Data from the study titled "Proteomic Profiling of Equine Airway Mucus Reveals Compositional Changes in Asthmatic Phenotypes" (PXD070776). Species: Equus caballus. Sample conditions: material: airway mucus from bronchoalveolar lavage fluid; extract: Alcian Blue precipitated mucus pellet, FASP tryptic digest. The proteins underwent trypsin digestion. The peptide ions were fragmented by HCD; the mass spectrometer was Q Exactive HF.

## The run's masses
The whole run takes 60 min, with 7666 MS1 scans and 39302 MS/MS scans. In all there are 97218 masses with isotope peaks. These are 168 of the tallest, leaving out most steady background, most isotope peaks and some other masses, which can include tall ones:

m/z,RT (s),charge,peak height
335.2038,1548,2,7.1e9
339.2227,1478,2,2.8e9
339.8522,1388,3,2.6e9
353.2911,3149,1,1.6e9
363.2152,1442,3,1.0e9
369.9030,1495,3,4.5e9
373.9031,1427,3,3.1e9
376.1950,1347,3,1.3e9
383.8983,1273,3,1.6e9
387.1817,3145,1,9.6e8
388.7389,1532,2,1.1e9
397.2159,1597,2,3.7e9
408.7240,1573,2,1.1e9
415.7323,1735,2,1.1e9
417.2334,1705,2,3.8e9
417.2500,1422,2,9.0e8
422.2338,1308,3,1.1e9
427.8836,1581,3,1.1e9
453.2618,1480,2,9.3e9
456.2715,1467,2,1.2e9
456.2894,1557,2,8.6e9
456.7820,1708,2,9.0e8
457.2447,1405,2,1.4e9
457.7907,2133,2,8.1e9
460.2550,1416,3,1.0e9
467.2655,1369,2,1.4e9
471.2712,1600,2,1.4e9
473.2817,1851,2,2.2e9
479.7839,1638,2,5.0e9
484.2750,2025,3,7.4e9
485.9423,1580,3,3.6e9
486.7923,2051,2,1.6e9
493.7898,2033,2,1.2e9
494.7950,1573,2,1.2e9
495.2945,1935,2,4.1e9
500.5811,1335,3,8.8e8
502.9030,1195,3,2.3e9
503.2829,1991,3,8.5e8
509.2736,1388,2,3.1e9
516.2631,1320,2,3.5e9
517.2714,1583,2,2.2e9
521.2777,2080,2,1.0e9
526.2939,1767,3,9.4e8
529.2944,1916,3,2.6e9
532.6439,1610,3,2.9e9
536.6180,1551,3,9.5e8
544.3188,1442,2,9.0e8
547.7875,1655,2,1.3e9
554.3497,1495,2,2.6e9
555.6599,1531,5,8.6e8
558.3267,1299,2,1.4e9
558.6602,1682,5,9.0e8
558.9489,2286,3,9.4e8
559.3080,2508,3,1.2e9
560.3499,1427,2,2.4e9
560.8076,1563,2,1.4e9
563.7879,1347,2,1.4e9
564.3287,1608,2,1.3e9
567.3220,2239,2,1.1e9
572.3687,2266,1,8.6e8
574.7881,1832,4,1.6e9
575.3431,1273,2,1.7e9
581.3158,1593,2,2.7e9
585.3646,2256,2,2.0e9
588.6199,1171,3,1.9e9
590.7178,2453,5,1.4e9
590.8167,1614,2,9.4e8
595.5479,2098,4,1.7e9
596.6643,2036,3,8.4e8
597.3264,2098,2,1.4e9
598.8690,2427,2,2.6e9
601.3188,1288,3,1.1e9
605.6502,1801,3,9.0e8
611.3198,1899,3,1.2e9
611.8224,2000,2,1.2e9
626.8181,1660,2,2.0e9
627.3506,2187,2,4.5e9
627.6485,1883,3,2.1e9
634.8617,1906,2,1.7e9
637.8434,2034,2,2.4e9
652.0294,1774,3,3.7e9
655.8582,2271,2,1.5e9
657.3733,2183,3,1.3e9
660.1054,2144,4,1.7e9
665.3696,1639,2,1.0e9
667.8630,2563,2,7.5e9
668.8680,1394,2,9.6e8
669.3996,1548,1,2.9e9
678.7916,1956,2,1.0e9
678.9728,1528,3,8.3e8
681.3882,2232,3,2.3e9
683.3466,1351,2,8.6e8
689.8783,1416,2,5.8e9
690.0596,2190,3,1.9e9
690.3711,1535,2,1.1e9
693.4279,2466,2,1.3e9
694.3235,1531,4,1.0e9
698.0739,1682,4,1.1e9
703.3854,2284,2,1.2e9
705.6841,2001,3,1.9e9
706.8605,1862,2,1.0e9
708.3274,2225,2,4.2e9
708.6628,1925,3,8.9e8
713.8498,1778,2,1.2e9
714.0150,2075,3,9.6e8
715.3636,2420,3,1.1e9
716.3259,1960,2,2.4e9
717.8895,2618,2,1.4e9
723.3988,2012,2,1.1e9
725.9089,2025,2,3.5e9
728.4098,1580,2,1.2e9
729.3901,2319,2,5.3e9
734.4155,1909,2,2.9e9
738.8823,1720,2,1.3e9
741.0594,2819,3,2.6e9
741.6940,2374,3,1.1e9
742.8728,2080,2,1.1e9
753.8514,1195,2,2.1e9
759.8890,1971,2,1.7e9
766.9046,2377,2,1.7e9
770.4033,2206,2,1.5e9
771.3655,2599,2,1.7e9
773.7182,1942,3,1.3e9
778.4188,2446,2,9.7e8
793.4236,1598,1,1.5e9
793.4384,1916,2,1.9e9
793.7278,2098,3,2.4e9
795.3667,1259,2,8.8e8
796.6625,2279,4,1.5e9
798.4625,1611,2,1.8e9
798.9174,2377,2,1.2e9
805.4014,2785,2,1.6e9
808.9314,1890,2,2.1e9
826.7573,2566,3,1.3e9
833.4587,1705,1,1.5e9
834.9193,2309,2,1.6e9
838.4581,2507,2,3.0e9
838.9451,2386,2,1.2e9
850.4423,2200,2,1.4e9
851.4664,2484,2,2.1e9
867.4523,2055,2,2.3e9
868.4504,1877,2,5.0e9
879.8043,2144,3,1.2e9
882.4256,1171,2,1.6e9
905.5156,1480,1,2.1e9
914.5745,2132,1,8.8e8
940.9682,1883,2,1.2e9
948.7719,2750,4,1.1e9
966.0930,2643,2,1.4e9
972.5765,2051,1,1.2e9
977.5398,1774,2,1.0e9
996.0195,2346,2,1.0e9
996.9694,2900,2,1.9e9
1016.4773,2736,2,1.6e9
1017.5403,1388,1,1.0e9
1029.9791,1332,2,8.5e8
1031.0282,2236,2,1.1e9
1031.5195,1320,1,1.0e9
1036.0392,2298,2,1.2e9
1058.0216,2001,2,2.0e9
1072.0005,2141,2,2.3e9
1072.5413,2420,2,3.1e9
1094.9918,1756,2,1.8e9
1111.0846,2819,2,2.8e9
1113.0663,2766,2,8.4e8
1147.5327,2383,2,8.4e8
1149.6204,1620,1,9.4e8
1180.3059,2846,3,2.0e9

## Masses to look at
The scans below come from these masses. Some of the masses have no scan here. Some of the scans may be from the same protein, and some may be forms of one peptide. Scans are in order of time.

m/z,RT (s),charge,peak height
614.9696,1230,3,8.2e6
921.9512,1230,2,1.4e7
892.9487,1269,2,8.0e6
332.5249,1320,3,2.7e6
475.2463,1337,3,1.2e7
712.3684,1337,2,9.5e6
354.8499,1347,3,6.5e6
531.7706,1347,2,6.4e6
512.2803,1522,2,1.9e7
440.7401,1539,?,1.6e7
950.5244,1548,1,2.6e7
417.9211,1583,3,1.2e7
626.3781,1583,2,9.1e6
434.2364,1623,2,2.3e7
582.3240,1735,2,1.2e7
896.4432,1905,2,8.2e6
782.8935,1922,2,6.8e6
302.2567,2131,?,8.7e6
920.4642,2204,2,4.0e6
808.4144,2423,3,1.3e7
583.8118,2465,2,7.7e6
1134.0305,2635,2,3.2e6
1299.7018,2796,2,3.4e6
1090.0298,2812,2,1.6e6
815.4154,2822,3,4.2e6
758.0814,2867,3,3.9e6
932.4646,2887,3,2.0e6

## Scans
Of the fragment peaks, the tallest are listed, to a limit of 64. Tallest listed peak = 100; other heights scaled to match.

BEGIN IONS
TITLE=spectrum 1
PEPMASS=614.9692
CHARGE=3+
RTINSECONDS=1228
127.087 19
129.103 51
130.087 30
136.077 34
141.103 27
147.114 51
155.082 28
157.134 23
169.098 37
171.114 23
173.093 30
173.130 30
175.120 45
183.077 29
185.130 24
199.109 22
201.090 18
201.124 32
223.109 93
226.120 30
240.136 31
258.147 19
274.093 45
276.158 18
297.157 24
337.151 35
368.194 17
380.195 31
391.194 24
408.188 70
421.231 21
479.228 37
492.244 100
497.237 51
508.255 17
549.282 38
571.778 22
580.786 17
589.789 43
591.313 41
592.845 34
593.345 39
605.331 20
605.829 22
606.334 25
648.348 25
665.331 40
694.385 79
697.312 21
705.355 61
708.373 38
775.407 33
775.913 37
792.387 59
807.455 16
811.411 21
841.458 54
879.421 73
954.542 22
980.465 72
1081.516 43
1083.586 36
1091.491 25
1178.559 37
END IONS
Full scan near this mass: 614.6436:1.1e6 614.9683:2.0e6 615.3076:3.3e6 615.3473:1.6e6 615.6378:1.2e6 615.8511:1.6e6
Fragment ions: 492.244 = y4 | 879.421 = y8 | 980.465 = y9 | 408.188 = b5-H2O | 705.355 = y6 | 792.387 = y7 | 497.237 = b6 | 175.120 = y1 | 1081.516 = y10 | 589.789 = y11(2+) | 591.313 = y5 | 665.331 = b8 | 1178.559 = y11 | 169.098 = internal PA | 479.228 = b6-H2O | 337.151 = b4-H2O | 201.124 = internal VT | 240.136 = internal PAA | 173.130 = internal VT-CO | 226.120 = internal AGP | 173.093 = a2 | 183.077 = b2-H2O | 155.082 = internal GP | 141.103 = internal PA-CO | 391.194 = y3 | 297.157 = internal AGPA | 171.114 = internal PT-CO | 199.109 = internal PT | 127.087 = internal GP-CO | 201.090 = b2 | 580.786 = y11-H2O(2+)
Top candidate: EAGPAAPAPTTSSNVTSER (prob. 99%)
Source protein: Myeloid cell nuclear differentiation antigen (MNDA, A0A9L0S3Z2)

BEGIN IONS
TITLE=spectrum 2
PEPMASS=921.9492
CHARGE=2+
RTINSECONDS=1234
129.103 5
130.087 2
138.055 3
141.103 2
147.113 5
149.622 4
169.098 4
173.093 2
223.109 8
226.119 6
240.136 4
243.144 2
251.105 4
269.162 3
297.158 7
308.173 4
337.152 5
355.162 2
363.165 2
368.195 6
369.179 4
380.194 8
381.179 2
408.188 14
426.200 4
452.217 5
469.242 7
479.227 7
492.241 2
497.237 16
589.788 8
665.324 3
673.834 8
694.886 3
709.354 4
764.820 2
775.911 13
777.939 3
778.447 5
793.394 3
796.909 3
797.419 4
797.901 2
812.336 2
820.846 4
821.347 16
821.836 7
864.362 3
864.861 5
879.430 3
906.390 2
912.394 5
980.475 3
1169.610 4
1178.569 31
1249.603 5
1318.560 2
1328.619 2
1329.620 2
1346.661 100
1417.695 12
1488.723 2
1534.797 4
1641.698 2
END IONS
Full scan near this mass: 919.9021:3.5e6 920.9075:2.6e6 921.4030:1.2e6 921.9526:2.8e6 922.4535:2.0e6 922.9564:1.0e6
Same neutral mass as scan 1, at another charge and at about the same time. Recurring here: scan 1's b6, b8, y4, y8, y9, y11 and y11(2+).
Fragment ions: 1346.661 = y13 | 1178.569 = y11 | 497.237 = b6 | 408.188 = b5-H2O | 1417.695 = y14 | 589.788 = y11(2+) | 673.834 = y13(2+) | 479.227 = b6-H2O | 297.158 = internal AGPA | 469.242 = a6 | 226.119 = internal AGP | 337.152 = b4-H2O | 1249.603 = y12 | 426.200 = b5 | 169.098 = internal PA | 240.136 = internal PAA | 709.354 = y14(2+) | 793.394 = y16(2+) | 980.475 = y9 | 665.324 = b8 | 879.430 = y8 | 1329.620 = y13-NH3 | 1488.723 = y15 | 492.241 = y4 | 141.103 = internal PA-CO | 355.162 = b4 | 173.093 = a2
Top candidate: EAGPAAPAPTTSSNVTSER (prob. 99%)
Source protein: Myeloid cell nuclear differentiation antigen (MNDA, A0A9L0S3Z2)

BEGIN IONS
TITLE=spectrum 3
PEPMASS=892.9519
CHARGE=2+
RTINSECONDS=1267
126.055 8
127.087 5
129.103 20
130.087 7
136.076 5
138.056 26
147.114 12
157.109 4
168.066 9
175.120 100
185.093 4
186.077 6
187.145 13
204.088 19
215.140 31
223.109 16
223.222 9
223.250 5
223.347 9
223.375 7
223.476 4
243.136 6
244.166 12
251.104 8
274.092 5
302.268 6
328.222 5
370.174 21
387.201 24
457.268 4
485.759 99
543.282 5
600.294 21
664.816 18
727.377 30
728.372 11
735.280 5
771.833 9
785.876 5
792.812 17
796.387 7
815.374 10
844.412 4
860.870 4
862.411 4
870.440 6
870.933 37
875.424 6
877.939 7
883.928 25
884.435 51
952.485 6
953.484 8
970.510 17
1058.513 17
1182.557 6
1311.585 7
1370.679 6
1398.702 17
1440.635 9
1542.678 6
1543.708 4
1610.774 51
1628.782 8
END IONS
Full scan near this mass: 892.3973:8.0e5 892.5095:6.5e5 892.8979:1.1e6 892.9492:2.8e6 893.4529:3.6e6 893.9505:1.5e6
Fragment ions: no assignments
Top candidate: not identified

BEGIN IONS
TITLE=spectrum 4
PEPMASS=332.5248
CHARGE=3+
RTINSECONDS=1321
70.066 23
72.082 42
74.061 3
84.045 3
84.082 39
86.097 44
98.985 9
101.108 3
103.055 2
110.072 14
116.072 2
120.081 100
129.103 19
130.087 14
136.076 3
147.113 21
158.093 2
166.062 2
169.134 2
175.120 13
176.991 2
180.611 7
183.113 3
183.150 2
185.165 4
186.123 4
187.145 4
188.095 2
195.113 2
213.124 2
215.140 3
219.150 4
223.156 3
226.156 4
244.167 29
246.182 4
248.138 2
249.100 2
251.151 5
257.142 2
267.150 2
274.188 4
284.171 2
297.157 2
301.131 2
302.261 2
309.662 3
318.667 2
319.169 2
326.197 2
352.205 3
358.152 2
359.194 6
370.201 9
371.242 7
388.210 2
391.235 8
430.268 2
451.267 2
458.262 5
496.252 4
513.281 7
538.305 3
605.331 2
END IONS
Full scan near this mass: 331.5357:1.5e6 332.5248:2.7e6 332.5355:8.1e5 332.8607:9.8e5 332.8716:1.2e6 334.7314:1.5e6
Fragment ions: 120.081 = imm F | 72.082 = imm V | 84.082 = imm K-NH3 | 244.167 = y2 | 70.066 = imm P | 147.113 = y1 | 129.103 = y1-H2O | 130.087 = y1-NH3 | 391.235 = y3 | 359.194 = b3 | 458.262 = b4 | 226.156 = y2-H2O | 74.061 = y1(2+) | 538.305 = y4 | 84.045 = imm E-H2O | 101.108 = a1 | 213.124 = b2-NH3 | 605.331 = b5 | 430.268 = a4
Top candidate: KTEVFFPK (prob. 99%)
Source protein: Serpin family A member 10 (SERPINA10, A0A5F5Q4D2)

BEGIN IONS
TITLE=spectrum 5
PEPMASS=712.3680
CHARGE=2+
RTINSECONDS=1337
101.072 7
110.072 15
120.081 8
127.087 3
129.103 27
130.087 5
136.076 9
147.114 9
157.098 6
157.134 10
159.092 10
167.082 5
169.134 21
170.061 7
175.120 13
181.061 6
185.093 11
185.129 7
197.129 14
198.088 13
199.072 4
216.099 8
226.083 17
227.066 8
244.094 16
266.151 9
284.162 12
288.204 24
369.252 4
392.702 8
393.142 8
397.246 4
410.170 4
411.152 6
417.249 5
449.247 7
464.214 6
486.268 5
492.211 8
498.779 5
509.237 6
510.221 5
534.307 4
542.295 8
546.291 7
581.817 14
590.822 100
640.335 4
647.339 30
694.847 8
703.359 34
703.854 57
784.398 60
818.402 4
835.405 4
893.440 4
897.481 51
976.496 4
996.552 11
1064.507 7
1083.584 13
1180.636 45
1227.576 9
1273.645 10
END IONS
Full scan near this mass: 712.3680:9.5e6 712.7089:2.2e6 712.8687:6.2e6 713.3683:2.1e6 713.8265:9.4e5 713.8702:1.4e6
Fragment ions: 590.822 = y10(2+) | 784.398 = y6 | 703.854 = prec-NH3(2+) | 897.481 = y7 | 1180.636 = y10 | 703.359 = prec-H2O(2+) | 647.339 = y5 | 288.204 = y2 | 226.083 = b2-H2O | 244.094 = b2 | 110.072 = imm H | 581.817 = y10-H2O(2+) | 175.120 = y1 | 1083.584 = y9 | 284.162 = internal PSV | 185.093 = internal PS | 996.552 = y8 | 266.151 = internal PSV-H2O | 216.099 = a2 | 392.702 = y6(2+) | 227.066 = b2-NH3 | 542.295 = y9(2+) | 546.291 = y4 | 101.072 = a1 | 449.247 = y7(2+) | 157.098 = internal PS-CO | 411.152 = b4-NH3 | 509.237 = b5-H2O | 417.249 = y3 | 167.082 = internal PS-H2O | 498.779 = y8(2+) | 510.221 = b5-NH3 | 397.246 = internal PSVL | 640.335 = b6 | 534.307 = internal PSVLH | 410.170 = b4-H2O
Top candidate: QDPSVLHTEELR (prob. 99%)
Source protein: Hsc70-interacting protein-like protein (A0A3Q2HLY5)

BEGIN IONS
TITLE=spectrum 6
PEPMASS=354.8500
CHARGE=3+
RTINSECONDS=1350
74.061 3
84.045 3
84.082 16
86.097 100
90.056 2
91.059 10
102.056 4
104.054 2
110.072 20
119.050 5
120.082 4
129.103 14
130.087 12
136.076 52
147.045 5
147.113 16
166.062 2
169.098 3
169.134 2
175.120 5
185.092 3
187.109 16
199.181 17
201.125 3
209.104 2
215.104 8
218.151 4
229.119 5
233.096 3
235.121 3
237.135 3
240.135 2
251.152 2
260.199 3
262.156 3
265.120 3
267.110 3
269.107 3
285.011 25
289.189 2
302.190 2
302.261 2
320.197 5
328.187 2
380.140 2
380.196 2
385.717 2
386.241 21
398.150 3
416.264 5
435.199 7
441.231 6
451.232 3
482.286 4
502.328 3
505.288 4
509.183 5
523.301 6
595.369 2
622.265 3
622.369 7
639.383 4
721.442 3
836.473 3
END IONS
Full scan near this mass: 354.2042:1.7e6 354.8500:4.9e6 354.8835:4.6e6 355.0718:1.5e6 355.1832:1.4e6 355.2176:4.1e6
Fragment ions: 86.097 = imm L/I | 136.076 = imm Y | 110.072 = imm H | 147.113 = y1 | 84.082 = imm K-NH3 | 129.103 = y1-H2O | 130.087 = y1-NH3 | 622.369 = y5-NH3 | 441.231 = y7-H2O(2+) | 320.197 = y5(2+) | 102.056 = imm E | 639.383 = y5 | 267.110 = internal HE | 260.199 = y2 | 502.328 = y4 | 84.045 = imm E-H2O | 398.150 = internal EMH | 265.120 = a2 | 269.107 = internal MH | 74.061 = y1(2+) | 104.054 = imm M | 385.717 = y6(2+) | 380.140 = internal EMH-H2O | 380.196 = internal HEL
Top candidate: YEMHELLK (prob. 98%)
Source protein: Serpin family A member 10 (SERPINA10, A0A5F5Q4D2)

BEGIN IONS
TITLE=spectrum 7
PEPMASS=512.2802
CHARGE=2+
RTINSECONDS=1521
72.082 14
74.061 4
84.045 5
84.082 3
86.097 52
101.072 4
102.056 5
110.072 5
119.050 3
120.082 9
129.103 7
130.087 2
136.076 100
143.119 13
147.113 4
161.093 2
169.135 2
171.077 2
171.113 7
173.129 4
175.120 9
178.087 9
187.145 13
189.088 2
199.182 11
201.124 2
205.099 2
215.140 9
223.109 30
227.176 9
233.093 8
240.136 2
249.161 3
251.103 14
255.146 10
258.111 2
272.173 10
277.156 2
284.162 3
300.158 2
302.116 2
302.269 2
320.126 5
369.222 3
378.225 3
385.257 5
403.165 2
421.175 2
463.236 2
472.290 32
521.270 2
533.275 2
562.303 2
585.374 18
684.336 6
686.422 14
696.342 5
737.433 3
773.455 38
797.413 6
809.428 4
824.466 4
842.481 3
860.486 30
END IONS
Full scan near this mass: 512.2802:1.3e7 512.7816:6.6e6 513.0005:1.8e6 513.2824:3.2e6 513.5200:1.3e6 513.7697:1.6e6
Fragment ions: 136.076 = imm Y | 86.097 = imm L/I | 773.455 = y7 | 472.290 = y4 | 223.109 = a2 | 860.486 = y8 | 585.374 = y5 | 251.103 = b2 | 686.422 = y6 | 187.145 = internal TL-CO | 272.173 = y2 | 255.146 = y2-NH3 | 215.140 = internal TL | 175.120 = y1 | 233.093 = b2-H2O | 385.257 = y3 | 320.126 = b3-H2O | 74.061 = imm T | 173.129 = internal LS-CO | 378.225 = y7-H2O(2+) | 842.481 = y8-H2O | 189.088 = internal ST | 421.175 = b4-H2O | 201.124 = internal LS | 171.077 = internal ST-H2O | 161.093 = internal ST-CO
Top candidate: YSSTLSLPR (prob. 99%)
Source protein: Macrophage colony-stimulating factor 1 receptor (CSF1R, A0A9L0S2G1)

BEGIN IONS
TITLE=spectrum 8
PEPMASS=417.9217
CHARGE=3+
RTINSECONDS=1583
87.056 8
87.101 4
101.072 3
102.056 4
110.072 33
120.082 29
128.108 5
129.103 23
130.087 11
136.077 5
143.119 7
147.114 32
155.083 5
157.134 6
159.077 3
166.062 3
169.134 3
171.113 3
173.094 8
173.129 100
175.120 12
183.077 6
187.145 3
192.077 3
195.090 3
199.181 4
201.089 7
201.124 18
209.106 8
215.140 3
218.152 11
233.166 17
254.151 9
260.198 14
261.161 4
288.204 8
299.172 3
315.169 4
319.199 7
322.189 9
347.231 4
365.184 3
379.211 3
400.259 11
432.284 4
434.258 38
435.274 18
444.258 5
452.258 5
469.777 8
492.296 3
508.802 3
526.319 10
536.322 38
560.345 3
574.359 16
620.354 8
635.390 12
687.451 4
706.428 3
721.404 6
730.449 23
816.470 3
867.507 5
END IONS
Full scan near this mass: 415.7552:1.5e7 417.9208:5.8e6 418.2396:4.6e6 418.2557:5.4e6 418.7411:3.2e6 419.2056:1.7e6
Fragment ions: 173.129 = a2 | 434.258 = y8(2+) | 110.072 = imm H | 147.114 = y1 | 730.449 = y7 | 129.103 = y1-H2O | 435.274 = internal LLAH | 201.124 = b2 | 218.152 = y2 | 130.087 = y1-NH3 | 526.319 = y10(2+) | 322.189 = internal LAH | 209.106 = internal AH | 469.777 = y9(2+) | 173.094 = internal TA | 143.119 = internal GL-CO | 319.199 = y3 | 867.507 = y8 | 155.083 = internal TA-H2O | 432.284 = y4 | 101.072 = imm Q | 299.172 = internal GLQ | 379.211 = internal LAHG | 195.090 = internal HG | 171.113 = internal GL | 215.140 = internal LT | 508.802 = b10-H2O(2+) | 187.145 = internal LT-CO | 560.345 = y5
Top candidate: SLLAHGLQLTAK (prob. 99%)
Source protein: Myeloid cell nuclear differentiation antigen (MNDA, A0A9L0S3Z2)

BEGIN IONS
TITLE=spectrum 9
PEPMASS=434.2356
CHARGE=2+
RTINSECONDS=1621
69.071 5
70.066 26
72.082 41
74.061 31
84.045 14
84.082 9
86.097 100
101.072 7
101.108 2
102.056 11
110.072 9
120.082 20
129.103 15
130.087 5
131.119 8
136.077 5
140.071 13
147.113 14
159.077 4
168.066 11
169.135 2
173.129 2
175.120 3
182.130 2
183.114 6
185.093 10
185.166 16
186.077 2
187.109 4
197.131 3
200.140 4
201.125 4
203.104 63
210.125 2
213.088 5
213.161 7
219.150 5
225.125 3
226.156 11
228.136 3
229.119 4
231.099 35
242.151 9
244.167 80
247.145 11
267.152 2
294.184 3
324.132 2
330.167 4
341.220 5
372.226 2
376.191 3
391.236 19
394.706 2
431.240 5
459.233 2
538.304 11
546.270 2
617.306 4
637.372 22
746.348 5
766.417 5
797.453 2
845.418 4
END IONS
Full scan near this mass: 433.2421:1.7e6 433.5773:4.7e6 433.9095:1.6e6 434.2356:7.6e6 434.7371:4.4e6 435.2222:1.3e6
Compared with scan 4, the neutral mass is about 128.10 Da lighter. The peaks in common include scan 4's y1, y2, y3 and y4. Shifted by that mass: scan 4's b3 to 231.099 (b2 here), b4 to 330.167 (b3 here).
Fragment ions: 244.167 = y2 | 203.104 = a2 | 72.082 = imm V | 231.099 = b2 | 74.061 = a1 | 70.066 = imm P | 637.372 = y5 | 120.082 = imm F | 391.236 = y3 | 129.103 = y1-H2O | 147.113 = y1 | 84.045 = imm E-H2O | 538.304 = y4 | 102.056 = imm E | 226.156 = y2-H2O | 247.145 = internal VF | 84.082 = imm K-NH3 | 130.087 = y1-NH3 | 219.150 = internal VF-CO | 213.088 = b2-H2O | 766.417 = y6 | 229.119 = internal EV | 201.125 = internal EV-CO | 330.167 = b3 | 376.191 = internal EVF | 101.108 = imm K
Top candidate: TEVFFPK (prob. 99%)
Source protein: Serpin family A member 10 (SERPINA10, A0A5F5Q4D2)
Looks chimeric with: IQVLVEADHFK (3+, m/z 433.58): 242.151 = b2 | 294.184 = y2 | 341.220 = b3 | 431.240 = y3 | 546.270 = y4 | 617.306 = y5 | 746.348 = y6 | 845.418 = y7

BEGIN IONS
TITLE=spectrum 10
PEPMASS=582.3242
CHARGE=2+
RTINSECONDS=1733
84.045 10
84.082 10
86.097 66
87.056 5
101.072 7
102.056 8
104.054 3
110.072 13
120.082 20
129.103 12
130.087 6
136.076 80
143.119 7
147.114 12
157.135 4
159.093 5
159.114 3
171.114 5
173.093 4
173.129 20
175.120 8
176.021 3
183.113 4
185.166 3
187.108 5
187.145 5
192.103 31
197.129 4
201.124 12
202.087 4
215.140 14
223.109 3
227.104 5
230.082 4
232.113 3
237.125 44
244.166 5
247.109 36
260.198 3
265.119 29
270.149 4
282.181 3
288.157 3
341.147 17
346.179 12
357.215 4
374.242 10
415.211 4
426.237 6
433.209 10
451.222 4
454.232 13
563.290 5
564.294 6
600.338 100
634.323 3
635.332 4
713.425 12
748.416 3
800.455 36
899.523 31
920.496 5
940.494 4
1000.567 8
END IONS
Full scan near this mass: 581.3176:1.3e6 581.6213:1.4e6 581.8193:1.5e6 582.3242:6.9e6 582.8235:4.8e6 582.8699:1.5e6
Fragment ions: 600.338 = y5 | 136.076 = imm Y | 86.097 = imm L/I | 237.125 = a2 | 247.109 = b2-H2O | 800.455 = y7 | 899.523 = y8 | 265.119 = b2 | 173.129 = internal TV-CO | 341.147 = internal PEN | 454.232 = internal IPEN | 129.103 = y1-H2O | 147.114 = y1 | 201.124 = internal TV | 346.179 = b3-H2O | 713.425 = y6 | 433.209 = b4-H2O | 84.045 = imm E-H2O | 84.082 = imm K-NH3 | 374.242 = y3 | 102.056 = imm E | 1000.567 = y9 | 130.087 = y1-NH3 | 187.108 = internal VS | 227.104 = internal PE | 87.056 = imm N | 451.222 = b4 | 357.215 = y6(2+) | 183.113 = internal TV-H2O | 159.114 = internal VS-CO | 288.157 = internal TVS | 260.198 = y2
Top candidate: YTVSIPENLK (prob. 99%)
Source protein: Cytoplasmic aconitate hydratase (ACO1, A0A9L0STE1)

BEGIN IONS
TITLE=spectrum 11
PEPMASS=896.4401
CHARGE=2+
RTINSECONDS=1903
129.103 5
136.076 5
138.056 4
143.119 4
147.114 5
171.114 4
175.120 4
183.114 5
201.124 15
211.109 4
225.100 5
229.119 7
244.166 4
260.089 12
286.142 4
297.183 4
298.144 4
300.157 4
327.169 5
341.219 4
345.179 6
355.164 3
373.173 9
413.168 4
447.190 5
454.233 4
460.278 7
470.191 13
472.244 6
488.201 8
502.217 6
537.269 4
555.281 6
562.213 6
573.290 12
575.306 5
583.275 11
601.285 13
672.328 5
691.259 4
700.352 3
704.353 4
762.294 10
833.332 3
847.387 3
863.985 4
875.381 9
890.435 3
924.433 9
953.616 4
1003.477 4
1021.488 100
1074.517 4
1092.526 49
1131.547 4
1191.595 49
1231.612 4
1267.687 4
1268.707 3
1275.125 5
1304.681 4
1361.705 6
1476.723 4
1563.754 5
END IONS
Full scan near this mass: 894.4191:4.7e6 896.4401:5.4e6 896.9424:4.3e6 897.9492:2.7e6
Fragment ions: 1021.488 = y9 | 1092.526 = y10 | 1191.595 = y11 | 201.124 = a2 | 470.191 = b5-H2O | 601.285 = b6 | 260.089 = internal SDG | 573.290 = a6 | 583.275 = b6-H2O | 924.433 = y8 | 373.173 = internal SDGI | 488.201 = b5 | 229.119 = b2 | 460.278 = y4 | 1361.705 = y13 | 562.213 = internal PGYED | 575.306 = y5 | 136.076 = imm Y | 147.114 = y1 | 129.103 = y1-H2O | 447.190 = internal PGYE | 1563.754 = y15 | 413.168 = b4-H2O | 171.114 = internal GI | 298.144 = b3-H2O | 1003.477 = y9-H2O | 286.142 = internal DGI | 143.119 = internal GI-CO | 691.259 = internal PGYEDE | 211.109 = b2-H2O | 704.353 = y6 | 1476.723 = y14 | 1074.517 = y10-H2O | 1304.681 = y12 | 341.219 = internal GIVA | 700.352 = b7
Top candidate: EVSDGIVAPGYEDEALK (prob. 99%)
Source protein: Bifunctional purine biosynthesis protein ATIC (ATIC, F7C555)

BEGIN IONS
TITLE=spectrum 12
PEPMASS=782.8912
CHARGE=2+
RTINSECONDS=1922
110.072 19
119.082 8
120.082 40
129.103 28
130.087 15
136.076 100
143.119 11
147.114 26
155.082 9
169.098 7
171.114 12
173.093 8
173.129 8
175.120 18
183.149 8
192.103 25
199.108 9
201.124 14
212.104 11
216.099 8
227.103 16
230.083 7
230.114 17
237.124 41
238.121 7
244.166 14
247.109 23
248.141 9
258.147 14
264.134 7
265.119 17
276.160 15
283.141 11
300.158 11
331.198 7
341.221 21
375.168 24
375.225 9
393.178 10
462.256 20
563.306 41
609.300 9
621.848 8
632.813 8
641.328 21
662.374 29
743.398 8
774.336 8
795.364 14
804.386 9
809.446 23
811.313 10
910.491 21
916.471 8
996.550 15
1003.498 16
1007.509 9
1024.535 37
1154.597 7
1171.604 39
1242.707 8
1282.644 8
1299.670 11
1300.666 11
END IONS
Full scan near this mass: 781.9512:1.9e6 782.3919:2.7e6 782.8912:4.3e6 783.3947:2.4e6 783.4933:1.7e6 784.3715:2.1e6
Fragment ions: 136.076 = imm Y | 563.306 = y5 | 237.124 = a2 | 120.082 = imm F | 1171.604 = y10 | 1024.535 = y9 | 662.374 = y6 | 129.103 = y1-H2O | 147.114 = y1 | 375.168 = b3-H2O | 247.109 = b2-H2O | 809.446 = y7 | 641.328 = y11-H2O(2+) | 910.491 = y8 | 462.256 = y4 | 230.114 = internal TQ | 265.119 = b2 | 276.160 = y2 | 130.087 = y1-NH3 | 258.147 = y2-H2O | 201.124 = internal VT | 212.104 = internal TQ-H2O | 1300.666 = y11 13C | 1299.670 = y11 | 393.178 = b3 | 375.225 = y3 | 1007.509 = y9-NH3 | 1282.644 = y11-NH3 | 216.099 = internal NT | 173.129 = internal VT-CO
Top candidate: YTQFNTFVTSVEK selected as M+1 (prob. 99%)
Source protein: Dimethylaniline monooxygenase [N-oxide-forming] 3 (FMO3, F6QL08)

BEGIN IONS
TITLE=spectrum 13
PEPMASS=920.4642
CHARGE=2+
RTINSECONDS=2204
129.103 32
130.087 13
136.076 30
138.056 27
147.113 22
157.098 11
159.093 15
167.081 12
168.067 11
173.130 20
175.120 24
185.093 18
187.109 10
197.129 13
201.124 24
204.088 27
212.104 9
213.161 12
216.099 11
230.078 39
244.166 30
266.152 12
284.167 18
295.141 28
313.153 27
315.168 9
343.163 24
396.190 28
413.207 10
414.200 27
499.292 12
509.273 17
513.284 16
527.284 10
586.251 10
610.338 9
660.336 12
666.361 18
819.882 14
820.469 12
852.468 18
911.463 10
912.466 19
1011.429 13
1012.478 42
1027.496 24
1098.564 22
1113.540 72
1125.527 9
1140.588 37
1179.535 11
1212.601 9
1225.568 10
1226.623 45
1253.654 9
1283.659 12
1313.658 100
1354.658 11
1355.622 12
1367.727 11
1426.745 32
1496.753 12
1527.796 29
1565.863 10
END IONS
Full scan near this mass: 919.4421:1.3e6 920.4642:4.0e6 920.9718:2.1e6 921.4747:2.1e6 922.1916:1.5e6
Fragment ions: 1113.540 = b9 | 230.078 = b2 | 1140.588 = y9 | 129.103 = y1-H2O | 1027.496 = y8 | 343.163 = b3 | 147.113 = y1 | 912.466 = y7 | 284.167 = y2 | 513.284 = y4 | 159.093 = imm W | 130.087 = y1-NH3 | 1496.753 = y12 | 1367.727 = y11 | 586.251 = b5 | 315.168 = a3 | 1253.654 = y10
Top candidate: NDIENILDWNVTQHK selected as M+1 (prob. 99%)
Source protein: Cytoplasmic aconitate hydratase (ACO1, A0A9L0STE1)

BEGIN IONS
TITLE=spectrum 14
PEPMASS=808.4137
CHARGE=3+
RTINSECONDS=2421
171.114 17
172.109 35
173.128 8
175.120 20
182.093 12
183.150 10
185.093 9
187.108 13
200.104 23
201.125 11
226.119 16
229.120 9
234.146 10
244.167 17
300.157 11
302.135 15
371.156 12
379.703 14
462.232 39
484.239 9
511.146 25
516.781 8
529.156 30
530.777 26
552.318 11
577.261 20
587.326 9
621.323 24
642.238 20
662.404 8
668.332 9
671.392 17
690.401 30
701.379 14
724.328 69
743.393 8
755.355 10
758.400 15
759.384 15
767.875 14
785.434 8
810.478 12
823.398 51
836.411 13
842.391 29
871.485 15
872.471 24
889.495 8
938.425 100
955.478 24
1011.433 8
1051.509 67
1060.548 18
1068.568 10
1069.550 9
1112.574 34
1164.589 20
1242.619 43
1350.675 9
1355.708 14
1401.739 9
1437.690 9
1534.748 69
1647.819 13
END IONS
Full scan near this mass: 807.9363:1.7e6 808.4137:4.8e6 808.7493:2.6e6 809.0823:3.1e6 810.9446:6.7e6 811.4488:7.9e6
Fragment ions: 938.425 = y8 | 724.328 = y6 | 1534.748 = y14 | 1051.509 = y9 | 823.398 = y7 | 1242.619 = b12-NH3 | 462.232 = y4 | 172.109 = a2 | 1112.574 = y20(2+) | 690.401 = internal PQTIHL | 872.471 = b8-NH3 | 200.104 = b2 | 1164.589 = y10 | 577.261 = y5 | 175.120 = y1 | 1060.548 = b20(2+) | 226.119 = internal PQ | 871.485 = b8-H2O | 759.384 = b7-NH3 | 758.400 = b7-H2O | 379.703 = b7-H2O(2+) | 1355.708 = b13-NH3 | 767.875 = y14(2+) | 1647.819 = y15 | 182.093 = b2-H2O | 371.156 = internal PSGE | 201.125 = internal LD-CO | 300.157 = internal GEI | 185.093 = internal PS | 1437.690 = y13 | 229.120 = internal LD | 484.239 = internal PSGEI | 889.495 = b8
Top candidate: QAPQTIHLPSGEILDVFDASER (prob. 99%)
Source protein: Cytoplasmic aconitate hydratase (ACO1, A0A9L0STE1)

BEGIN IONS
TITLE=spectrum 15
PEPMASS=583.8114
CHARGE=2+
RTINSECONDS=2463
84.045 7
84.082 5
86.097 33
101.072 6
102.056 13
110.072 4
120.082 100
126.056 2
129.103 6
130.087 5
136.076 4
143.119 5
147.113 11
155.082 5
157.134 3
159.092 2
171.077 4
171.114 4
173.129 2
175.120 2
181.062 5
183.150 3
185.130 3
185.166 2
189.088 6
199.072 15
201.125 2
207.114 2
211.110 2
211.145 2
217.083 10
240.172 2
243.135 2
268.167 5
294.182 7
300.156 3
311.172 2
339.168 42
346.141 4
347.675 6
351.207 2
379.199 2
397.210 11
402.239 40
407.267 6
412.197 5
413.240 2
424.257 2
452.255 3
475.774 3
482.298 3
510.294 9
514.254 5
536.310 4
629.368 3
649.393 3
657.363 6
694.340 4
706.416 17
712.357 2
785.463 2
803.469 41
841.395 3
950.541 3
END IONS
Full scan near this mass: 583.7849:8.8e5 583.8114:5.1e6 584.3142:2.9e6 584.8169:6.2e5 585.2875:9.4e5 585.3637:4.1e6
Fragment ions: 120.082 = imm F | 803.469 = y7 | 402.239 = y7(2+) | 86.097 = imm L/I | 706.416 = y6 | 199.072 = b2-H2O | 102.056 = a1 | 397.210 = internal PGLE | 147.113 = y1 | 217.083 = b2 | 510.294 = internal PGLEL | 294.182 = y2 | 84.045 = imm E-H2O | 129.103 = y1-H2O | 189.088 = a2 | 407.267 = y3 | 657.363 = internal PGLELF | 143.119 = internal GL-CO | 155.082 = internal PG | 84.082 = imm K-NH3 | 130.087 = y1-NH3 | 268.167 = internal PGL | 536.310 = y4 | 346.141 = b3-H2O | 171.114 = internal GL | 649.393 = y5 | 475.774 = y8(2+) | 950.541 = y8 | 300.156 = internal GLE | 243.135 = internal LE | 785.463 = y7-H2O | 413.240 = internal GLEL
Top candidate: ESFPGLELFK (prob. 99%)
Source protein: Dimethylaniline monooxygenase [N-oxide-forming] 3 (FMO3, F6QL08)

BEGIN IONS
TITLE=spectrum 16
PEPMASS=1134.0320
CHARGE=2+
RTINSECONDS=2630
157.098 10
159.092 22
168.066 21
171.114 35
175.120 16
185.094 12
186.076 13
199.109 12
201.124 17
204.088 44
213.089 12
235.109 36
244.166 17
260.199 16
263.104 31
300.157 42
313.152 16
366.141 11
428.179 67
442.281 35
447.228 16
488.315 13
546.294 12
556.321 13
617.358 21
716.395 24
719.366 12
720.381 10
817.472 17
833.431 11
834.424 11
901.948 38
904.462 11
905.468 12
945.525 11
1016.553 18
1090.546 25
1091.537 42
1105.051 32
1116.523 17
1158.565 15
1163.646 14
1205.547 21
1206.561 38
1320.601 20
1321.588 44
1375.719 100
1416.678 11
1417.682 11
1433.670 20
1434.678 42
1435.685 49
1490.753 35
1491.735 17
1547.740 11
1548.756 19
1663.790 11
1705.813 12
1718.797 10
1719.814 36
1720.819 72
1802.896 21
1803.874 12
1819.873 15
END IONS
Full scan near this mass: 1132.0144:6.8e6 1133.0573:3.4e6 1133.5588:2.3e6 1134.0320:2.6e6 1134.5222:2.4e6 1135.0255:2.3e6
Fragment ions: 1375.719 = y12 | 428.179 = internal DPSQ | 901.948 = y16(2+) | 235.109 = a2 | 1490.753 = y13 | 263.104 = b2 | 1802.896 = y16 | 617.358 = y5 | 1016.553 = y9 | 817.472 = y7 | 260.199 = y2 | 313.152 = internal PSQ | 1163.646 = y10 | 488.315 = y4 | 1705.813 = y15 | 945.525 = y8
Top candidate: DFSDPSQDPDFAQTVELDLK (prob. 99%)
Source protein: Cytoplasmic aconitate hydratase (ACO1, A0A9L0STE1)

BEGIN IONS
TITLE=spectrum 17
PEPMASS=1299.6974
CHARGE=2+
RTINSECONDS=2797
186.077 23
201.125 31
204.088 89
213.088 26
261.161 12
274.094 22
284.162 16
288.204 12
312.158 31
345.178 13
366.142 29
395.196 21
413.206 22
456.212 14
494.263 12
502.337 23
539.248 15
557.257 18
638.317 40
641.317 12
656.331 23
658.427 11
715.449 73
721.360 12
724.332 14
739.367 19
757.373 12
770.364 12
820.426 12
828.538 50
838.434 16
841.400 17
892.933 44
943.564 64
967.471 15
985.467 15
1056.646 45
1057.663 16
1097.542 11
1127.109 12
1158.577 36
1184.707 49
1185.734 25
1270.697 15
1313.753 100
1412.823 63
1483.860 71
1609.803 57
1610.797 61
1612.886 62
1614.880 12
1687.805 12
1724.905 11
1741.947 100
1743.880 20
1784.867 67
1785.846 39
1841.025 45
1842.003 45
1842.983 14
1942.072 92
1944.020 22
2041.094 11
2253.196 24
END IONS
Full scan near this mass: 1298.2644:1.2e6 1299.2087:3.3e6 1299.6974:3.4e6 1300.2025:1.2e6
Fragment ions: 1313.753 = y12 | 1741.947 = y16 | 1942.072 = y18 | 715.449 = y7 | 1483.860 = y14 | 943.564 = y9 | 1412.823 = y13 | 1612.886 = y15 | 828.538 = y8 | 1184.707 = y11 | 1056.646 = y10 | 1841.025 = y17 | 638.317 = b7-H2O | 201.125 = b2 | 312.158 = internal PDV | 213.088 = internal PD | 2253.196 = y21 | 502.337 = y4 | 656.331 = b7 | 413.206 = internal PDVT | 739.367 = b8-H2O | 557.257 = b6 | 838.434 = b9-H2O | 539.248 = b6-H2O | 967.471 = b10-H2O | 345.178 = b4 | 288.204 = y2 | 641.317 = internal PDVTVE | 1127.109 = y21(2+) | 757.373 = b8 | 1724.905 = y16-NH3 | 2041.094 = y19 | 658.427 = y6
Top candidate: TVGSPDVTVEEAVEQIDIGGVTLLR selected as M+1 (prob. 99%)
Source protein: Bifunctional purine biosynthesis protein ATIC (ATIC, F7C555)

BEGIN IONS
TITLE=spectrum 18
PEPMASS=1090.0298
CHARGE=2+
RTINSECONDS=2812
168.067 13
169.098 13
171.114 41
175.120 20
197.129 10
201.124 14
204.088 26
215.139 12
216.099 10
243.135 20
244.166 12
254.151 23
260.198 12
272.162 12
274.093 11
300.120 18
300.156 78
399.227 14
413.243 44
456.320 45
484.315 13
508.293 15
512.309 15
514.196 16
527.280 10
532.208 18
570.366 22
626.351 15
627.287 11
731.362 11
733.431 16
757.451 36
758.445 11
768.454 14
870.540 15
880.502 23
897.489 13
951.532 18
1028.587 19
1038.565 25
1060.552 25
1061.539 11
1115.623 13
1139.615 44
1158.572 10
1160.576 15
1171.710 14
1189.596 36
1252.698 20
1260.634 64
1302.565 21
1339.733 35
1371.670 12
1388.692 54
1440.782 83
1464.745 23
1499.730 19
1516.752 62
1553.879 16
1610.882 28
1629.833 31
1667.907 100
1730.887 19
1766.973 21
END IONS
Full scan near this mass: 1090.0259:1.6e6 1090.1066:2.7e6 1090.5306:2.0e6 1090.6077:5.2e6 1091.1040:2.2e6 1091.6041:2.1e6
Fragment ions: 1260.634 = y10 | 1516.752 = y12 | 1388.692 = y11 | 1189.596 = y9 | 1629.833 = y13 | 1060.552 = y8 | 175.120 = y1 | 1730.887 = y14 | 1499.730 = y12-NH3 | 532.208 = b5-H2O | 300.120 = b3-H2O | 508.293 = y4 | 897.489 = y7 | 1371.670 = y11-NH3
Top candidate: ESTMTLQQAEYEFLSFVR (prob. 99%)
Source protein: Oligoribonuclease, mitochondrial (REXO2, A0A3Q2KXP6)

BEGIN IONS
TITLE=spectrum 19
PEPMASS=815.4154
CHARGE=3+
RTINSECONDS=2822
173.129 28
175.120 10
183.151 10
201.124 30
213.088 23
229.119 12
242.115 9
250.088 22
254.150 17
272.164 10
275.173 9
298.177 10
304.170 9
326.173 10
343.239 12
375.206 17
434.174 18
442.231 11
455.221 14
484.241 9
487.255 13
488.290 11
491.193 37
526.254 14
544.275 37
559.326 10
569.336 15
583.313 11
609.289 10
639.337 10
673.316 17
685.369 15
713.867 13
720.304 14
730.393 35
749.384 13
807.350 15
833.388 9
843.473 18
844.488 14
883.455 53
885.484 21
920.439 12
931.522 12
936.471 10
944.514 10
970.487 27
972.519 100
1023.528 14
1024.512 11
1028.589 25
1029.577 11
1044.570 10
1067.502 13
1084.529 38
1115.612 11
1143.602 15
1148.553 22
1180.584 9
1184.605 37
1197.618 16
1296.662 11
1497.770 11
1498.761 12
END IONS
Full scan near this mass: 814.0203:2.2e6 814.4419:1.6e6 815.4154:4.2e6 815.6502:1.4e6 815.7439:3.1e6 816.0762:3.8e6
Fragment ions: 883.455 = y8 | 1084.529 = y10 | 544.275 = y5 | 201.124 = b2 | 173.129 = a2 | 970.487 = y9 | 1148.553 = b11 | 673.316 = y6 | 1197.618 = y11 | 807.350 = b8 | 487.255 = y4 | 1067.502 = y10-NH3 | 920.439 = b9 | 442.231 = y8(2+) | 609.289 = internal PLEGPD | 298.177 = internal SPL | 275.173 = y2 | 1180.584 = y11-NH3
Top candidate: VTSEGFADILDVLNSPLEGPDQK (prob. 99%)
Source protein: BAAT/Acyl-CoA thioester hydrolase C-terminal domain-containing protein (A0A3Q2HLK6)

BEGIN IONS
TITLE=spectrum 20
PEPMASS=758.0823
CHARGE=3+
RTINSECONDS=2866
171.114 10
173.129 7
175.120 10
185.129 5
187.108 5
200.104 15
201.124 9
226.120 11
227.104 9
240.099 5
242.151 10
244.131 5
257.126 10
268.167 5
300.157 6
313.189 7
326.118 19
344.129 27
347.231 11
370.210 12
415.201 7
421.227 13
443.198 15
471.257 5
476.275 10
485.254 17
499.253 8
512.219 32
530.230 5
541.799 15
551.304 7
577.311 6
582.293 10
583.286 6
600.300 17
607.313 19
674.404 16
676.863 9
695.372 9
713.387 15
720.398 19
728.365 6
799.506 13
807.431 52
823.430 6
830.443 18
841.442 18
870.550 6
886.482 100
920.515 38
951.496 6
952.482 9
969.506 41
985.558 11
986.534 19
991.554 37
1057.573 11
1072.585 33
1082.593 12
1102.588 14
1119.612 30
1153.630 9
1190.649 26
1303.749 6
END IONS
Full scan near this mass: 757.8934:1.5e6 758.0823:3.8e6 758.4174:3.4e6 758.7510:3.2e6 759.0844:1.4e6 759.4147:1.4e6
Fragment ions: 807.431 = y7 | 969.506 = b9 | 920.515 = y8 | 991.554 = y9 | 1119.612 = y10 | 1190.649 = y11 | 720.398 = y6 | 607.313 = y5 | 841.442 = b8 | 600.300 = b6 | 713.387 = b7 | 200.104 = internal AQ | 1102.588 = y10-NH3 | 1082.593 = b10 | 370.210 = b4 | 347.231 = y3 | 171.114 = b2 | 242.151 = b3 | 257.126 = internal QQ | 476.275 = y4 | 582.293 = b6-H2O | 952.482 = b9-NH3 | 695.372 = b7-H2O | 1153.630 = b11 | 201.124 = internal LS | 499.253 = b5 | 313.189 = internal QLA | 551.304 = y10-H2O(2+) | 173.129 = internal LS-CO | 823.430 = b8-H2O | 951.496 = b9-H2O | 185.129 = internal LA | 471.257 = a5
Top candidate: LGAQETLQQLAQALSLMETVK (prob. 99%)
Source protein: Perilipin 3 (PLIN3, A0A9L0SRM1)

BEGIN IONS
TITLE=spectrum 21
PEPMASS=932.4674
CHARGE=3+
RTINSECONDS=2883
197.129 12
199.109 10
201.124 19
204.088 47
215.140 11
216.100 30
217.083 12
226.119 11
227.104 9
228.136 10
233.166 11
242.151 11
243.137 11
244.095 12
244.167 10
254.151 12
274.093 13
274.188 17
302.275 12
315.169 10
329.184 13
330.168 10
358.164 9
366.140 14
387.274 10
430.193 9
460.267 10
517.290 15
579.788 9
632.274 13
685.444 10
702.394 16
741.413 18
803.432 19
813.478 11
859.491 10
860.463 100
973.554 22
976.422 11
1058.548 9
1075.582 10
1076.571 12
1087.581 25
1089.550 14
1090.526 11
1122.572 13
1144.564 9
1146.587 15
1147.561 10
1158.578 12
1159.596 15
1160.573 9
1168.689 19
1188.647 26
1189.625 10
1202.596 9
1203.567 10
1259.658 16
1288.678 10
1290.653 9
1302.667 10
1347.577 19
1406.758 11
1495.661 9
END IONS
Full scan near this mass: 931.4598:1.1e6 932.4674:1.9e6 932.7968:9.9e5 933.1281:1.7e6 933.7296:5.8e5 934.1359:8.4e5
Fragment ions: 860.463 = y8 | 1188.647 = y11 | 1087.581 = y10 | 973.554 = y9 | 803.432 = y7 | 1347.577 = b12 | 274.188 = y2 | 702.394 = y6 | 329.184 = internal LTN | 632.274 = b6 | 976.422 = b9 | 315.169 = internal NLS | 330.168 = internal LSE
Top candidate: MGSENLSEQLEEFLTNIGTSVQNVR (prob. 90%)
Source protein: DCC-interacting protein 13-alpha (APPL1, F6PPE5)

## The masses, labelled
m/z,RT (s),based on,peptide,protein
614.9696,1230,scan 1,EAGPAAPAPTTSSNVTSER,MNDA
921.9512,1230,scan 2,EAGPAAPAPTTSSNVTSER,MNDA
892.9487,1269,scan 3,unlabelled,-
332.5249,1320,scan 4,KTEVFFPK,SERPINA10
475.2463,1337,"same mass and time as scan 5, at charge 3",QDPSVLHTEELR,Hsc70-interacting protein-like protein (A0A3Q2HLY5)
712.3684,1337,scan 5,QDPSVLHTEELR,Hsc70-interacting protein-like protein (A0A3Q2HLY5)
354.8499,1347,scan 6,YEMHELLK,SERPINA10
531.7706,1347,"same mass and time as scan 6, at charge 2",YEMHELLK,SERPINA10
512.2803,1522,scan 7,YSSTLSLPR,CSF1R
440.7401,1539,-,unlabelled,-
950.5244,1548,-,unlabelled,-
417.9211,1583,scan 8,SLLAHGLQLTAK,MNDA
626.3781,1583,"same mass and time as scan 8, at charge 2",SLLAHGLQLTAK,MNDA
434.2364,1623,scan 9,TEVFFPK,SERPINA10
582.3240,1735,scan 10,YTVSIPENLK,ACO1
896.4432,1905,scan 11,EVSDGIVAPGYEDEALK,ATIC
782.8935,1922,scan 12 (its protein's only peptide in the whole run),YTQFNTFVTSVEK selected as M+1,FMO3 (rests on one peptide)
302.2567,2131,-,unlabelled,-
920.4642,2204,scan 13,NDIENILDWNVTQHK selected as M+1,ACO1
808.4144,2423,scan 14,QAPQTIHLPSGEILDVFDASER,ACO1
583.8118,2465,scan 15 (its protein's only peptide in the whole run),ESFPGLELFK,FMO3 (rests on one peptide)
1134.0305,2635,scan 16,DFSDPSQDPDFAQTVELDLK,ACO1
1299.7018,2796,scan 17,TVGSPDVTVEEAVEQIDIGGVTLLR selected as M+1,ATIC
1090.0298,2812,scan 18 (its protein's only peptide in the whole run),ESTMTLQQAEYEFLSFVR,REXO2 (rests on one peptide)
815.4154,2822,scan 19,VTSEGFADILDVLNSPLEGPDQK,BAAT/Acyl-CoA thioester hydrolase C-terminal domain-containing protein (A0A3Q2HLK6)
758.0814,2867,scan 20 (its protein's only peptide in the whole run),LGAQETLQQLAQALSLMETVK,PLIN3 (rests on one peptide)
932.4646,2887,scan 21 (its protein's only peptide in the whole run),MGSENLSEQLEEFLTNIGTSVQNVR,APPL1 (rests on one peptide)

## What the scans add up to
- Scans 1, 2 and 8: 2 peptides of Myeloid cell nuclear differentiation antigen (MNDA, A0A9L0S3Z2). These scans cover residues 27-38 and 108-126 of its 419 residues.
- Scans 4, 6 and 9: 3 peptides of Serpin family A member 10 (SERPINA10, A0A5F5Q4D2). These scans cover residues 364-371 and 378-385 of its 476 residues.
- Scans 10, 13, 14 and 16: 4 peptides of Cytoplasmic aconitate hydratase (ACO1, A0A9L0STE1). These scans cover residues 175-189, 462-481, 854-875 and 952-961 of its 1006 residues.
- Scans 11 and 17: 2 peptides of Bifunctional purine biosynthesis protein ATIC (ATIC, F7C555). These scans cover residues 109-133 and 336-352 of its 618 residues.
- Scans 12 and 15: 2 peptides of Dimethylaniline monooxygenase [N-oxide-forming] 3 (FMO3, F6QL08). These scans cover residues 122-134 and 177-186 of its 551 residues.